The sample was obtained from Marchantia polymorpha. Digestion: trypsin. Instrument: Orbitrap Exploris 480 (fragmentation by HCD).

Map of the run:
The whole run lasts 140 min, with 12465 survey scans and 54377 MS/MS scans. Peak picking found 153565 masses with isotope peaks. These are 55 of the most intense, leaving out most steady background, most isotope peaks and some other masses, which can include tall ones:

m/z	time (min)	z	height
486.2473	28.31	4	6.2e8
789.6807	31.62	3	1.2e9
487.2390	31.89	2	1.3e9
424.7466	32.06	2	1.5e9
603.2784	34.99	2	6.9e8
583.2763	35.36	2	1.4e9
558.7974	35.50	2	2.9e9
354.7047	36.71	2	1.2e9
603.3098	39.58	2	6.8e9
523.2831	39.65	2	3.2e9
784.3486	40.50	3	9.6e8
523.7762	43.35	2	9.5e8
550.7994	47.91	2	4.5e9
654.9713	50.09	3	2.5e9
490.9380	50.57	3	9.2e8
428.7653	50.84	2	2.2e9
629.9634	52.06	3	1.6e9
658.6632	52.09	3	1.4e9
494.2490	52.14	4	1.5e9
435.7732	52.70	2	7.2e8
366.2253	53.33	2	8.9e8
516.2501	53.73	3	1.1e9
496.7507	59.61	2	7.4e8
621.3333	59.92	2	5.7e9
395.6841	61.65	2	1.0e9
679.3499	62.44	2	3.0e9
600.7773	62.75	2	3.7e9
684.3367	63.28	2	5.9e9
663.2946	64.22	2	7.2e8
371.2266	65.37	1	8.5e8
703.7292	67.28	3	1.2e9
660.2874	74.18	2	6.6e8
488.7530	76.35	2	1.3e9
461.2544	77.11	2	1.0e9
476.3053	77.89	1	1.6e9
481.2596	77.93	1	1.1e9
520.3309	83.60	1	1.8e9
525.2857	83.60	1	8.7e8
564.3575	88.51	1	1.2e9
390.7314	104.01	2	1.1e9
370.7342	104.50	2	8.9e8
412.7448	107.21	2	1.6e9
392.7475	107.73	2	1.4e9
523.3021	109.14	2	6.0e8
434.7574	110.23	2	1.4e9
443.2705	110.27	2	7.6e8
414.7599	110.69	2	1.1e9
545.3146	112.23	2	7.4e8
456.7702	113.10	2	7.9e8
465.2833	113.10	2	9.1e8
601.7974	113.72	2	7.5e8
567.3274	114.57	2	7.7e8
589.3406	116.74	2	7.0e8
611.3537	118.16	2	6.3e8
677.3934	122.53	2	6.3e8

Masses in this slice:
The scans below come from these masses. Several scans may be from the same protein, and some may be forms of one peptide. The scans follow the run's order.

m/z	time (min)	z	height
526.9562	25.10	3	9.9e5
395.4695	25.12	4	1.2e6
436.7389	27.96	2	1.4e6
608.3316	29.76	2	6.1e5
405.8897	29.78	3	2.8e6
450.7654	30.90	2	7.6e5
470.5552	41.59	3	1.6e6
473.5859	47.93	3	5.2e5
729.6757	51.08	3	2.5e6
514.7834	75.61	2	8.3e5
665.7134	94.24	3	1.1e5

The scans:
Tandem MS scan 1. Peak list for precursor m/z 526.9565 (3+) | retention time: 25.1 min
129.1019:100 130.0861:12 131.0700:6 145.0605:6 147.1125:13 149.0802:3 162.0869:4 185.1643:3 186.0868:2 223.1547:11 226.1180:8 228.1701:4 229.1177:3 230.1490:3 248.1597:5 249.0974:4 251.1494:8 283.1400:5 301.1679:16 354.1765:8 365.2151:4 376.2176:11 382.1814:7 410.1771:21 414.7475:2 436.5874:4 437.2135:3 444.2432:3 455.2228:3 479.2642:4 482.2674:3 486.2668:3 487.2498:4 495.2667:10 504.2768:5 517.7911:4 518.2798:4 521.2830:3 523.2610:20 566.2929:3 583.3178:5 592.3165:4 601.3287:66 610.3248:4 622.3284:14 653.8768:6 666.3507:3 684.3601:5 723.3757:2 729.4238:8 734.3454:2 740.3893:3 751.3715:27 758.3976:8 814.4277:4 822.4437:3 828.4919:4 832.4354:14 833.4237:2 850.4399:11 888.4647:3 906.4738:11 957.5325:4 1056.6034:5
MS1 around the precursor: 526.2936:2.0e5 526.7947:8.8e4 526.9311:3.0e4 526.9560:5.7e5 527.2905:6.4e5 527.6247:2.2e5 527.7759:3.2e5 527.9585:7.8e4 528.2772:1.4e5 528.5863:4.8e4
Candidate: SGQHIVEVKPQGATK (99%)
From: alpha,alpha-trehalose-phosphate synthase (UDP-forming) (AXG93_2852s1030, A0A176WKJ3)
Assigned peaks: 129.1019 (y1-18) | 130.0861 (y1-17) | 145.0605 (b2) | 147.1125 (y1) | 186.0868 (int(GQ)) | 223.1547 (int(HI-28)) | 226.1180 (int(PQ)) | 228.1701 (int(VK)) | 229.1177 (int(VE)) | 230.1490 (y2-18) | 248.1597 (y2) | 251.1494 (int(HI)) | 283.1400 (int(PQG)) | 301.1679 (y6^2+) | 354.1765 (int(PQGA)) | 365.2151 (y7^2+) | 376.2176 (y4) | 382.1814 (a4) | 410.1771 (b4) | 414.7475 (y8^2+) | 455.2228 (int(PQGAT)) | 486.2668 (y5-18) | 487.2498 (y5-17) | 495.2667 (a5) | 504.2768 (y5) | 521.2830 (precursor-17^3+) | 523.2610 (b5) | 583.3178 (y6-18) | 601.3287 (y6) | 622.3284 (b6) | 653.8768 (y12^2+) | 666.3507 (b13^2+) | 723.3757 (a7) | 729.4238 (y7) | 734.3454 (b7-17) | 751.3715 (b7) | 822.4437 (a8) | 828.4919 (y8) | 832.4354 (b8-18) | 850.4399 (b8) | 957.5325 (y9) | 1056.6034 (y10)

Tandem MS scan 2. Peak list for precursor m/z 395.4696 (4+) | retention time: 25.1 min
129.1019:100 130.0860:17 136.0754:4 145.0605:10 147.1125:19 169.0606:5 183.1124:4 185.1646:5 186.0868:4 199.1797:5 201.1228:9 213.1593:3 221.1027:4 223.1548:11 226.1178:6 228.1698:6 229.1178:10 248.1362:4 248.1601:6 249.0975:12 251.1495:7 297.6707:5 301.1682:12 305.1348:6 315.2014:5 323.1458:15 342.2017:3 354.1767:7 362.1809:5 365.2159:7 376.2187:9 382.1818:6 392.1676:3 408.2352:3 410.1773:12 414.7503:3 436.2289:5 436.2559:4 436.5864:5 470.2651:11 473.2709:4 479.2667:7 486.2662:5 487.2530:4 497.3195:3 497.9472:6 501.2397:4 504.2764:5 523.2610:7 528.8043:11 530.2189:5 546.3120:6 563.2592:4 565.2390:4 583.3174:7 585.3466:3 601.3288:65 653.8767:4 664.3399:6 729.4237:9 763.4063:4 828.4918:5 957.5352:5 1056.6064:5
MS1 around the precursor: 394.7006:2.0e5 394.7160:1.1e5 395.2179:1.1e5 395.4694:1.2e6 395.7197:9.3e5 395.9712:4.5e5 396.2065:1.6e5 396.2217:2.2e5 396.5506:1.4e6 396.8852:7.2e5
The same neutral mass as scan 1, in a different charge state and at about the same time. Recurring here: scan 1's y6^2+, y7, y7^2+, y8, y8^2+, y9, y10 and y12^2+.
Candidate: SGQHIVEVKPQGATK (99%)
From: alpha,alpha-trehalose-phosphate synthase (UDP-forming) (AXG93_2852s1030, A0A176WKJ3)
Assigned peaks: 129.1019 (y1-18) | 130.0860 (y1-17) | 145.0605 (b2) | 147.1125 (y1) | 185.1646 (int(IV-28)) | 186.0868 (int(GQ)) | 201.1228 (int(VE-28)) | 213.1593 (int(IV)) | 223.1548 (int(HI-28)) | 226.1178 (int(PQ)) | 228.1698 (int(VK)) | 229.1178 (int(VE)) | 248.1601 (y2) | 251.1495 (int(HI)) | 301.1682 (y6^2+) | 323.1458 (int(GQH)) | 342.2017 (int(IVE)) | 354.1767 (int(PQGA)) | 365.2159 (y7^2+) | 376.2187 (y4) | 382.1818 (a4) | 392.1676 (b4-18) | 410.1773 (b4) | 414.7503 (y8^2+) | 436.2289 (int(GQHI)) | 436.2559 (y12^3+) | 436.5864 (y12^3+ M+1) | 470.2651 (y9-18^2+) | 479.2667 (y9^2+) | 486.2662 (y5-18) | 487.2530 (y5-17) | 497.9472 (y14^3+) | 504.2764 (y5) | 523.2610 (b5) | 528.8043 (y10^2+) | 583.3174 (y6-18) | 585.3466 (y11^2+) | 601.3288 (y6) | 653.8767 (y12^2+) | 729.4237 (y7) | 828.4918 (y8) | 957.5352 (y9) | 1056.6064 (y10)

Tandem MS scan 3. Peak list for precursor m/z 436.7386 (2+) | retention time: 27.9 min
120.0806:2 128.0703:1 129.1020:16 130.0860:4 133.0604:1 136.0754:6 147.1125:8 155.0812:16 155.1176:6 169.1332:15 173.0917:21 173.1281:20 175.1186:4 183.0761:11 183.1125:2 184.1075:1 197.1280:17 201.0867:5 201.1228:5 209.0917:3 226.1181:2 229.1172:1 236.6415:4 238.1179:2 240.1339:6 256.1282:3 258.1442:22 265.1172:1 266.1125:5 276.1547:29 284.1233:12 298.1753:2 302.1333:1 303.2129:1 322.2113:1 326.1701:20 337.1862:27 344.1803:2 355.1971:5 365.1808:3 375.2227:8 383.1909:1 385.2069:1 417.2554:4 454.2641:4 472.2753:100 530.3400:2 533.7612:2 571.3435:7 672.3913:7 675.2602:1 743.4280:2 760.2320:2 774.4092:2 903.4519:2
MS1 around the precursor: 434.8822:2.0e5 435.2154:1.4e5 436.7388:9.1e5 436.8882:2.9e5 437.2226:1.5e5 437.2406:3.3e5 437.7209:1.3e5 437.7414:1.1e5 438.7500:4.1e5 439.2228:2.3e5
Candidate: EATVPVEK (99%)
From: Histidine kinase/HSP90-like ATPase domain-containing protein (AXG93_1217s1120, A0A176VSW0)
Assigned peaks: 129.1020 (y1-18) | 130.0860 (y1-17) | 147.1125 (y1) | 169.1332 (int(VP-28)) | 173.0917 (a2) | 173.1281 (int(TV-28)) | 183.0761 (b2-18) | 183.1125 (int(TV-18)) | 197.1280 (int(VP)) | 201.0867 (b2) | 201.1228 (int(TV)) | 229.1172 (int(VE)) | 236.6415 (y4^2+) | 258.1442 (y2-18) | 276.1547 (y2) | 284.1233 (b3-18) | 298.1753 (int(TVP)) | 302.1333 (b3) | 326.1701 (int(PVE)) | 375.2227 (y3) | 383.1909 (b4-18) | 454.2641 (y4-18) | 472.2753 (y4) | 571.3435 (y5) | 672.3913 (y6) | 743.4280 (y7)
Apparently also in the isolation window: NKYEDEINKR (3+, m/z 436.89): 175.1186 (y1) | 303.2129 (y2) | 417.2554 (y3) | 530.3400 (y4) | 774.4092 (y6) | 903.4519 (y7)

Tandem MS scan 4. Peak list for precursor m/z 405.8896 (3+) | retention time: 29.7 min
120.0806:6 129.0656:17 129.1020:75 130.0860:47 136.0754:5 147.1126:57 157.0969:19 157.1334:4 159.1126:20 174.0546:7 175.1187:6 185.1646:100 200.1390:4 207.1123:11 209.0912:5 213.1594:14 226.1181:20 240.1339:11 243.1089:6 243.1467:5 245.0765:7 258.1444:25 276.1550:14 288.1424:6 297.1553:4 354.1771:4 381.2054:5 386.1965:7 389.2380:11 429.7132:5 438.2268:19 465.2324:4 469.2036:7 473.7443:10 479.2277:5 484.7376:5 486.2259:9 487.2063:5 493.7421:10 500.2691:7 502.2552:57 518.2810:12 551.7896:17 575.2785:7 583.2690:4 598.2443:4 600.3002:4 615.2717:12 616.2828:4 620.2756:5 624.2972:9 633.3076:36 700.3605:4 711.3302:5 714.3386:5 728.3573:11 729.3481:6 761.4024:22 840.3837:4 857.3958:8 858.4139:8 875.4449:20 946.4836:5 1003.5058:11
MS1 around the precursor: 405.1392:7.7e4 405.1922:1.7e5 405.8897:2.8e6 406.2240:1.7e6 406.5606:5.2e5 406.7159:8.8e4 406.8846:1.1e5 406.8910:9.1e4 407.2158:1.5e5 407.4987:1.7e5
Candidate: IVGANKDELEK (99%)
From: Thioredoxin domain-containing protein (Mp_3g04870, A0AAF6AXI0)
Assigned peaks: 129.0656 (int(GA)) | 129.1020 (y1-18) | 130.0860 (y1-17) | 147.1126 (y1) | 157.0969 (int(VG)) | 185.1646 (a2) | 213.1594 (b2) | 243.1089 (int(GAN)) | 243.1467 (int(NK)) | 245.0765 (int(DE)) | 258.1444 (y2-18) | 276.1550 (y2) | 381.2054 (y6^2+) | 389.2380 (y3) | 429.7132 (y7-17^2+) | 438.2268 (y7^2+) | 465.2324 (y8-17^2+) | 473.7443 (y8^2+) | 487.2063 (int(DELE)) | 493.7421 (y9-17^2+) | 500.2691 (y4-18) | 502.2552 (y9^2+) | 518.2810 (y4) | 551.7896 (y10^2+) | 616.2828 (y5-17) | 633.3076 (y5) | 761.4024 (y6) | 858.4139 (y7-17) | 875.4449 (y7) | 946.4836 (y8) | 1003.5058 (y9)

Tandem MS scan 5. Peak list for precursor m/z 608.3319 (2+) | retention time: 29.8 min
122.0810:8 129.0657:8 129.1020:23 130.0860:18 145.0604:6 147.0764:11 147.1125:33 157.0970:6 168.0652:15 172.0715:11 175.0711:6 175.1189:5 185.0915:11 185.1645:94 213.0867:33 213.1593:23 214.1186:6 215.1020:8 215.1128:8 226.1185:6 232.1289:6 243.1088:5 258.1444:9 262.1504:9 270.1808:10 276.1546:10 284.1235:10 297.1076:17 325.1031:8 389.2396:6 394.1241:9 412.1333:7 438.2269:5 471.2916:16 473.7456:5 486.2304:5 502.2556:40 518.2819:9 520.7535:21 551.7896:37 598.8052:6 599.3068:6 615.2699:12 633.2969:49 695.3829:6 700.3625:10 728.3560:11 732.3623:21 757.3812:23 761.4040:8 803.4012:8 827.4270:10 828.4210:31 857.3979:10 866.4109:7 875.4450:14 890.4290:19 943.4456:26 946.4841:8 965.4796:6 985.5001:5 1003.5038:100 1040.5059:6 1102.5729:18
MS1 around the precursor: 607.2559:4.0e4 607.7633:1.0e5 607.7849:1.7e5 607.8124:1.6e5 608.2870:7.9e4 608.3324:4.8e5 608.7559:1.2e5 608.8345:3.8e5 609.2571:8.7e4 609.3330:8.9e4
The same neutral mass as scan 4, in a different charge state and at about the same time. Recurring here: scan 4's y6, y7, y7^2+, y8, y8^2+, y9, y9^2+ and y10^2+.
Candidate: IVGANKDELEK (99%)
From: Thioredoxin domain-containing protein (Mp_3g04870, A0AAF6AXI0)
Assigned peaks: 129.0657 (int(GA)) | 129.1020 (y1-18) | 130.0860 (y1-17) | 147.1125 (y1) | 157.0970 (int(VG)) | 185.1645 (a2) | 213.1593 (b2) | 243.1088 (int(GAN)) | 258.1444 (y2-18) | 270.1808 (b3) | 276.1546 (y2) | 389.2396 (y3) | 438.2269 (y7^2+) | 473.7456 (y8^2+) | 502.2556 (y9^2+) | 518.2819 (y4) | 551.7896 (y10^2+) | 761.4040 (y6) | 827.4270 (b8) | 875.4450 (y7) | 946.4841 (y8) | 985.5001 (y9-18) | 1003.5038 (y9) | 1102.5729 (y10)
Apparently also in the isolation window: SSPDAGGGDGPGIK (2+, m/z 607.78): 175.0711 (b2) | 471.2916 (y5) | 700.3625 (y8) | 757.3812 (y9) | 828.4210 (y10) | 943.4456 (y11) | 1040.5059 (y12)

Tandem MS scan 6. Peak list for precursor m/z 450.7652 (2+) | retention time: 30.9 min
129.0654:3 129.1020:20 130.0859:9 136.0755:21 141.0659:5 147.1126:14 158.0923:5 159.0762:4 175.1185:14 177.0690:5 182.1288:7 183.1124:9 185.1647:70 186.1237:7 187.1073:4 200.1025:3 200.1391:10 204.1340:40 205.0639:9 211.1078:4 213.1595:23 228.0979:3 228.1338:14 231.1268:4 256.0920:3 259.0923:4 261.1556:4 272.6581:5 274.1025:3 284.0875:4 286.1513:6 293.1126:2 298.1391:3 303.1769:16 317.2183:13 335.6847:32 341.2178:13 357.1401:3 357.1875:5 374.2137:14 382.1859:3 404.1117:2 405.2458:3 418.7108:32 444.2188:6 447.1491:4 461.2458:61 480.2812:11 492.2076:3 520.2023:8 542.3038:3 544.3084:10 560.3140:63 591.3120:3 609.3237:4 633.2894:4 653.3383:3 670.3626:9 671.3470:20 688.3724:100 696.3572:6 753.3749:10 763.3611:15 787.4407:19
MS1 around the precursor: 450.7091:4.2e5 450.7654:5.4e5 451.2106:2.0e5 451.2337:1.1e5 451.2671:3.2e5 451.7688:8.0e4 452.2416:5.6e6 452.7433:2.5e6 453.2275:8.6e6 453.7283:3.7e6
Candidate: IVQVSAGAR (99%)
From: HECT domain-containing protein (Mp_4g10210, A0AAF6B8D2)
Assigned peaks: 129.0654 (int(AG)) | 141.0659 (int(SA-18)) | 158.0923 (y1-17) | 159.0762 (int(SA)) | 175.1185 (y1) | 185.1647 (a2) | 187.1073 (int(VS)) | 200.1025 (int(AGA)) | 200.1391 (int(VQ-28)) | 213.1595 (b2) | 228.1338 (int(VQ)) | 231.1268 (y5^2+) | 286.1513 (y3-17) | 303.1769 (y3) | 335.6847 (y7-18^2+) | 341.2178 (b3) | 357.1875 (y4-17) | 374.2137 (y4) | 444.2188 (y5-17) | 461.2458 (y5) | 542.3038 (y6-18) | 560.3140 (y6) | 670.3626 (y7-18) | 671.3470 (y7-17) | 688.3724 (y7) | 787.4407 (y8)
Apparently also in the isolation window: M[Oxidation]GSEYLGK (2+, m/z 450.71): 147.1126 (y1) | 204.1340 (y2) | 205.0639 (b2) | 317.2183 (y3) | 480.2812 (y4) | 609.3237 (y5) | 696.3572 (y6) | 753.3749 (y7)

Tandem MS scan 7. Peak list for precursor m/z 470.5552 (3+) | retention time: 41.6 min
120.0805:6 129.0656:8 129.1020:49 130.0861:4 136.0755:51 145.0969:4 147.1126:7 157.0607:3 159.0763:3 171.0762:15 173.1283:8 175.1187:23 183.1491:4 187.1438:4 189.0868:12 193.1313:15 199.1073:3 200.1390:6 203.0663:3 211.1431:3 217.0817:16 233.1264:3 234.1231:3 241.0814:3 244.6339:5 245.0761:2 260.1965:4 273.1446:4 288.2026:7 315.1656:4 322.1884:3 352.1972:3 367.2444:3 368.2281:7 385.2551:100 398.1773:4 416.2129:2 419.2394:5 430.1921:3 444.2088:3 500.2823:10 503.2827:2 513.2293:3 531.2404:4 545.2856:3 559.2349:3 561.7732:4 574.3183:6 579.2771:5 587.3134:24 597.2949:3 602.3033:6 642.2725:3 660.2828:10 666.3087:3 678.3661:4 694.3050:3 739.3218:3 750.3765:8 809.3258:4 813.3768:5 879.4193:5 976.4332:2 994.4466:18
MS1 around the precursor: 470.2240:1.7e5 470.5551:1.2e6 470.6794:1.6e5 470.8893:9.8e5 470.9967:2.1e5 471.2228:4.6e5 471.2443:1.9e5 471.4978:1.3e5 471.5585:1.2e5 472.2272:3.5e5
Candidate: TDAKDEYSDPIR (99%)
From: Histidine kinase/HSP90-like ATPase domain-containing protein (AXG93_1217s1120, A0A176VSW0)
Assigned peaks: 136.0755 (Y immonium) | 175.1187 (y1) | 183.1491 (int(PI-28)) | 189.0868 (a2) | 193.1313 (y3^2+) | 200.1390 (int(AK)) | 203.0663 (int(SD)) | 211.1431 (int(PI)) | 217.0817 (b2) | 245.0761 (int(DE)) | 288.2026 (y2) | 315.1656 (int(DAK)) | 367.2444 (y3-18) | 368.2281 (y3-17) | 385.2551 (y3) | 416.2129 (b4) | 430.1921 (int(DAKD)) | 444.2088 (int(AKDE)) | 500.2823 (y4) | 513.2293 (b5-18) | 531.2404 (b5) | 561.7732 (y9^2+) | 587.3134 (y5) | 597.2949 (y10^2+) | 642.2725 (b6-18) | 660.2828 (b6) | 750.3765 (y6) | 879.4193 (y7) | 976.4332 (y8-18) | 994.4466 (y8)

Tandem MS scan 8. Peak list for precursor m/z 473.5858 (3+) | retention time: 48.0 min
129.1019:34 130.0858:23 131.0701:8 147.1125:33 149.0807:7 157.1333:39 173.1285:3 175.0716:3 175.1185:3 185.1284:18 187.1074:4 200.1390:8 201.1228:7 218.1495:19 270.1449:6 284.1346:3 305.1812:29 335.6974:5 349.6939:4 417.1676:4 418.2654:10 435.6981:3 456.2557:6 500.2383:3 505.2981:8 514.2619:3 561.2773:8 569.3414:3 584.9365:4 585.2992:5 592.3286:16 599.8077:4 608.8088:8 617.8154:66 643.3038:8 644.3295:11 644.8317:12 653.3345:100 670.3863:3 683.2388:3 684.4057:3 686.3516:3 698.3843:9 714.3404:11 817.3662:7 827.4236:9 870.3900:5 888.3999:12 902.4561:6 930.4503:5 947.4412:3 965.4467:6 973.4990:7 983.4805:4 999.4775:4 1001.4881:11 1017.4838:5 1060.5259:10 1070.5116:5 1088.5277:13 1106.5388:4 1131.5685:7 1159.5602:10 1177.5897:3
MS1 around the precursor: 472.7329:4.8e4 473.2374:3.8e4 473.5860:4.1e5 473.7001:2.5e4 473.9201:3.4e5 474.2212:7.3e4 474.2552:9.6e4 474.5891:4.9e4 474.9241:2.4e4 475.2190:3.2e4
Candidate: LAIRDEESSLSAK (99%)
From: Uncharacterized protein (AXG93_1200s1160, A0A176WK65)
Assigned peaks: 129.1019 (y1-18) | 130.0858 (y1-17) | 147.1125 (y1) | 157.1333 (a2) | 175.0716 (int(SS)) | 185.1284 (b2) | 200.1390 (y2-18) | 201.1228 (y2-17) | 218.1495 (y2) | 305.1812 (y3) | 349.6939 (b6^2+) | 418.2654 (y4) | 456.2557 (int(AIRD)) | 505.2981 (y5) | 514.2619 (int(IRDE)) | 561.2773 (y10^2+) | 569.3414 (b5) | 592.3286 (y6) | 608.8088 (y11-18^2+) | 617.8154 (y11^2+) | 644.3295 (y12-18^2+) | 644.8317 (y12-18^2+ M+1) | 653.3345 (y12^2+) | 670.3863 (a6) | 698.3843 (b6) | 827.4236 (b7) | 965.4467 (y9) | 973.4990 (a9) | 983.4805 (b9-18) | 1001.4881 (b9)

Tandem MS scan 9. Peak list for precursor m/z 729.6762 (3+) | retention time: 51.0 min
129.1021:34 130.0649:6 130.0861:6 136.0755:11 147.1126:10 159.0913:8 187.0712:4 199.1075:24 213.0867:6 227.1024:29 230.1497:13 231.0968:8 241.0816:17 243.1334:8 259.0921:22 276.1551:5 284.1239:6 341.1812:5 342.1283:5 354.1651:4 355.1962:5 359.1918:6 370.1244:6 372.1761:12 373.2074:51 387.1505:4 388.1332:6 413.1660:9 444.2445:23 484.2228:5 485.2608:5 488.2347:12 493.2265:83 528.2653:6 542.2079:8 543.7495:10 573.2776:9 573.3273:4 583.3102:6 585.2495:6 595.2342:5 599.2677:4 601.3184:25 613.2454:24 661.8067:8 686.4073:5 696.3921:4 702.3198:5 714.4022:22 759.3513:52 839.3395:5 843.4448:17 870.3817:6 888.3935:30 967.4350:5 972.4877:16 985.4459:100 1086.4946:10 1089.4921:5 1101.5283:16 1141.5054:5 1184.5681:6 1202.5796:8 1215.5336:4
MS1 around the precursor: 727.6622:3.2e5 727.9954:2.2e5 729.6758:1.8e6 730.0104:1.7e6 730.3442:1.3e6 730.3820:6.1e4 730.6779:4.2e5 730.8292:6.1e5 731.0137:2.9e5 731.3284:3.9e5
Candidate: TKEEIIEEETPEGEEAPEK (99%)
From: Histidine kinase/HSP90-like ATPase domain-containing protein (AXG93_1217s1120, A0A176VSW0)
Assigned peaks: 129.1021 (y1-18) | 130.0861 (y1-17) | 147.1126 (y1) | 187.0712 (int(EG)) | 199.1075 (int(TP)) | 213.0867 (int(ET-18)) | 227.1024 (int(PE)) | 230.1497 (b2) | 231.0968 (int(ET)) | 241.0816 (int(EE-18)) | 243.1334 (int(EI)) | 259.0921 (int(EE)) | 276.1551 (y2) | 284.1239 (int(PEG)) | 341.1812 (b3-18) | 354.1651 (int(EEI-18)) | 355.1962 (y3-18) | 359.1918 (b3) | 370.1244 (int(EEE-18)) | 372.1761 (int(EEI)) | 373.2074 (y3) | 387.1505 (int(GEEA)) | 388.1332 (int(EEE)) | 413.1660 (int(PEGE)) | 444.2445 (y4) | 484.2228 (y9-18^2+) | 485.2608 (int(EEII)) | 488.2347 (b4) | 493.2265 (y9^2+) | 542.2079 (int(PEGEE)) | 543.7495 (y10^2+) | 573.3273 (a5) | 583.3102 (b5-18) | 599.2677 (y11-18^2+) | 601.3184 (b5) | 613.2454 (int(PEGEEA)) | 686.4073 (a6) | 696.3921 (b6-18) | 714.4022 (b6) | 759.3513 (y7) | 843.4448 (b7) | 870.3817 (y8-18) | 888.3935 (y8) | 967.4350 (y9-18) | 972.4877 (b8) | 985.4459 (y9) | 1086.4946 (y10) | 1101.5283 (b9) | 1184.5681 (b10-18) | 1202.5796 (b10) | 1215.5336 (y11)

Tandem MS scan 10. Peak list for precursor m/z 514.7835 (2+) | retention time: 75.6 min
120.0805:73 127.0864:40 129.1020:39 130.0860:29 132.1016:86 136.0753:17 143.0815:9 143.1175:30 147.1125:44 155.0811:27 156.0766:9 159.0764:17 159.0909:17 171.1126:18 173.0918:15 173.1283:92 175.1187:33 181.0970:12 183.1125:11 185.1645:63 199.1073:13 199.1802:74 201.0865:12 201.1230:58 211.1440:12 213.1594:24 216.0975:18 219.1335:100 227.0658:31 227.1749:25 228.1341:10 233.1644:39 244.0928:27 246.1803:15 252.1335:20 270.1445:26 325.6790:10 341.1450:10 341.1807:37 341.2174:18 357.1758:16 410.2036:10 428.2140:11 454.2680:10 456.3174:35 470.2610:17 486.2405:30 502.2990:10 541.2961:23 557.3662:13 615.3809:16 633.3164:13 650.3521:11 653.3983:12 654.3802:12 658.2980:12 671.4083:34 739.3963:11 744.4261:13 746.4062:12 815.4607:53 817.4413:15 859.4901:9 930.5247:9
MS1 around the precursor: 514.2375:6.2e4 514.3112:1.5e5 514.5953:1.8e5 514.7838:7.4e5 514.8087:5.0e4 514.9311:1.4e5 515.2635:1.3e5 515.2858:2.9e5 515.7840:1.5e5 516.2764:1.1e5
Candidate: [Acetyl]-SDLNTPLVK (90%)
From: Delta(24)-sterol reductase (AXG93_3544s1030, A0A176VRE0)
Assigned peaks: 129.1020 (y1-18) | 130.0860 (y1-17) | 147.1125 (y1) | 227.0658 (b2-18) | 246.1803 (y2) | 456.3174 (y4) | 557.3662 (y5) | 653.3983 (y6-18) | 654.3802 (y6-17) | 671.4083 (y6)

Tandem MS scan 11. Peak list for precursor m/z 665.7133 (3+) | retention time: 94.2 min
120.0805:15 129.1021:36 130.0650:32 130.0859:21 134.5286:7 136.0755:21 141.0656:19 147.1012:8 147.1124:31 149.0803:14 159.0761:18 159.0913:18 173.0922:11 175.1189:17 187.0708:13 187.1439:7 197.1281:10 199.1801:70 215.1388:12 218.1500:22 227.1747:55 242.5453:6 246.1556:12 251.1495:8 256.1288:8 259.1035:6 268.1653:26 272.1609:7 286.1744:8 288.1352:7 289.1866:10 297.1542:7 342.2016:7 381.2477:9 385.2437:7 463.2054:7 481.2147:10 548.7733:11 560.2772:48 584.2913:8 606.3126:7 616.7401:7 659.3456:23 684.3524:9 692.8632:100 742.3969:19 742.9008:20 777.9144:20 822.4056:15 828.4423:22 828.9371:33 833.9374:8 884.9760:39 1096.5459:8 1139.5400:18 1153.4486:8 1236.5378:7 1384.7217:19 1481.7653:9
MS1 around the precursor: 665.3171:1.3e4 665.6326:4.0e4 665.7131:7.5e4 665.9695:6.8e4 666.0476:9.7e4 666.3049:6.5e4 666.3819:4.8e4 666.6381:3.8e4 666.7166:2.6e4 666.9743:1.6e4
Candidate: LLLTAVPPRPSFGEVEAAK (90%)
From: Uncharacterized protein (AXG93_1200s1160, A0A176WK65)
Assigned peaks: 120.0805 (F immonium) | 129.1021 (y1-18) | 130.0859 (y1-17) | 147.1124 (y1) | 159.0761 (int(GE-28)) | 173.0922 (int(TA)) | 187.0708 (int(GE)) | 187.1439 (int(LT-28)) | 197.1281 (int(VP)) | 199.1801 (a2) | 215.1388 (int(LT)) | 218.1500 (y2) | 227.1747 (b2) | 268.1653 (int(AVP)) | 272.1609 (y3-17) | 286.1744 (int(LTA)) | 289.1866 (y3) | 385.2437 (int(LTAV)) | 684.3524 (y13-17^2+) | 692.8632 (y13^2+) | 742.3969 (y14^2+) | 742.9008 (y14^2+ M+1) | 777.9144 (y15^2+) | 828.4423 (y16^2+) | 828.9371 (y16^2+ M+1) | 884.9760 (y17^2+) | 1384.7217 (y13)

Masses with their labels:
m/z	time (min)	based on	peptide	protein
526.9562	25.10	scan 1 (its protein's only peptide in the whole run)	SGQHIVEVKPQGATK	alpha,alpha-trehalose-phosphate synthase (UDP-forming) (A0A176WKJ3) (rests on one peptide)
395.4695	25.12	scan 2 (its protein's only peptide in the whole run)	SGQHIVEVKPQGATK	alpha,alpha-trehalose-phosphate synthase (UDP-forming) (A0A176WKJ3) (rests on one peptide)
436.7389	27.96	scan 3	EATVPVEK	Histidine kinase/HSP90-like ATPase domain-containing protein (A0A176VSW0)
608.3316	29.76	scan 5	IVGANKDELEK	Thioredoxin domain-containing protein (A0AAF6AXI0)
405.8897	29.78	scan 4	IVGANKDELEK	Thioredoxin domain-containing protein (A0AAF6AXI0)
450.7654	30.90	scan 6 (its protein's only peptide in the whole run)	IVQVSAGAR	HECT domain-containing protein (A0AAF6B8D2) (rests on one peptide)
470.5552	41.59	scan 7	TDAKDEYSDPIR	Histidine kinase/HSP90-like ATPase domain-containing protein (A0A176VSW0)
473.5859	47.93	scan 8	LAIRDEESSLSAK	Uncharacterized protein (A0A176WK65)
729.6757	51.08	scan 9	TKEEIIEEETPEGEEAPEK	Histidine kinase/HSP90-like ATPase domain-containing protein (A0A176VSW0)
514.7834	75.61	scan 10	[Acetyl]-SDLNTPLVK	Delta(24)-sterol reductase (A0A176VRE0)
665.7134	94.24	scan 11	LLLTAVPPRPSFGEVEAAK	Uncharacterized protein (A0A176WK65)

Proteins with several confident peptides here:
- Scans 3, 7 and 9: 3 peptides of Histidine kinase/HSP90-like ATPase domain-containing protein (AXG93_1217s1120, A0A176VSW0). These scans cover residues 125-132, 314-325 and 350-368 of its 1444 residues.
- Scans 8 and 11: 2 peptides of Uncharacterized protein (AXG93_1200s1160, A0A176WK65). These scans cover residues 17-48 of its 438 residues.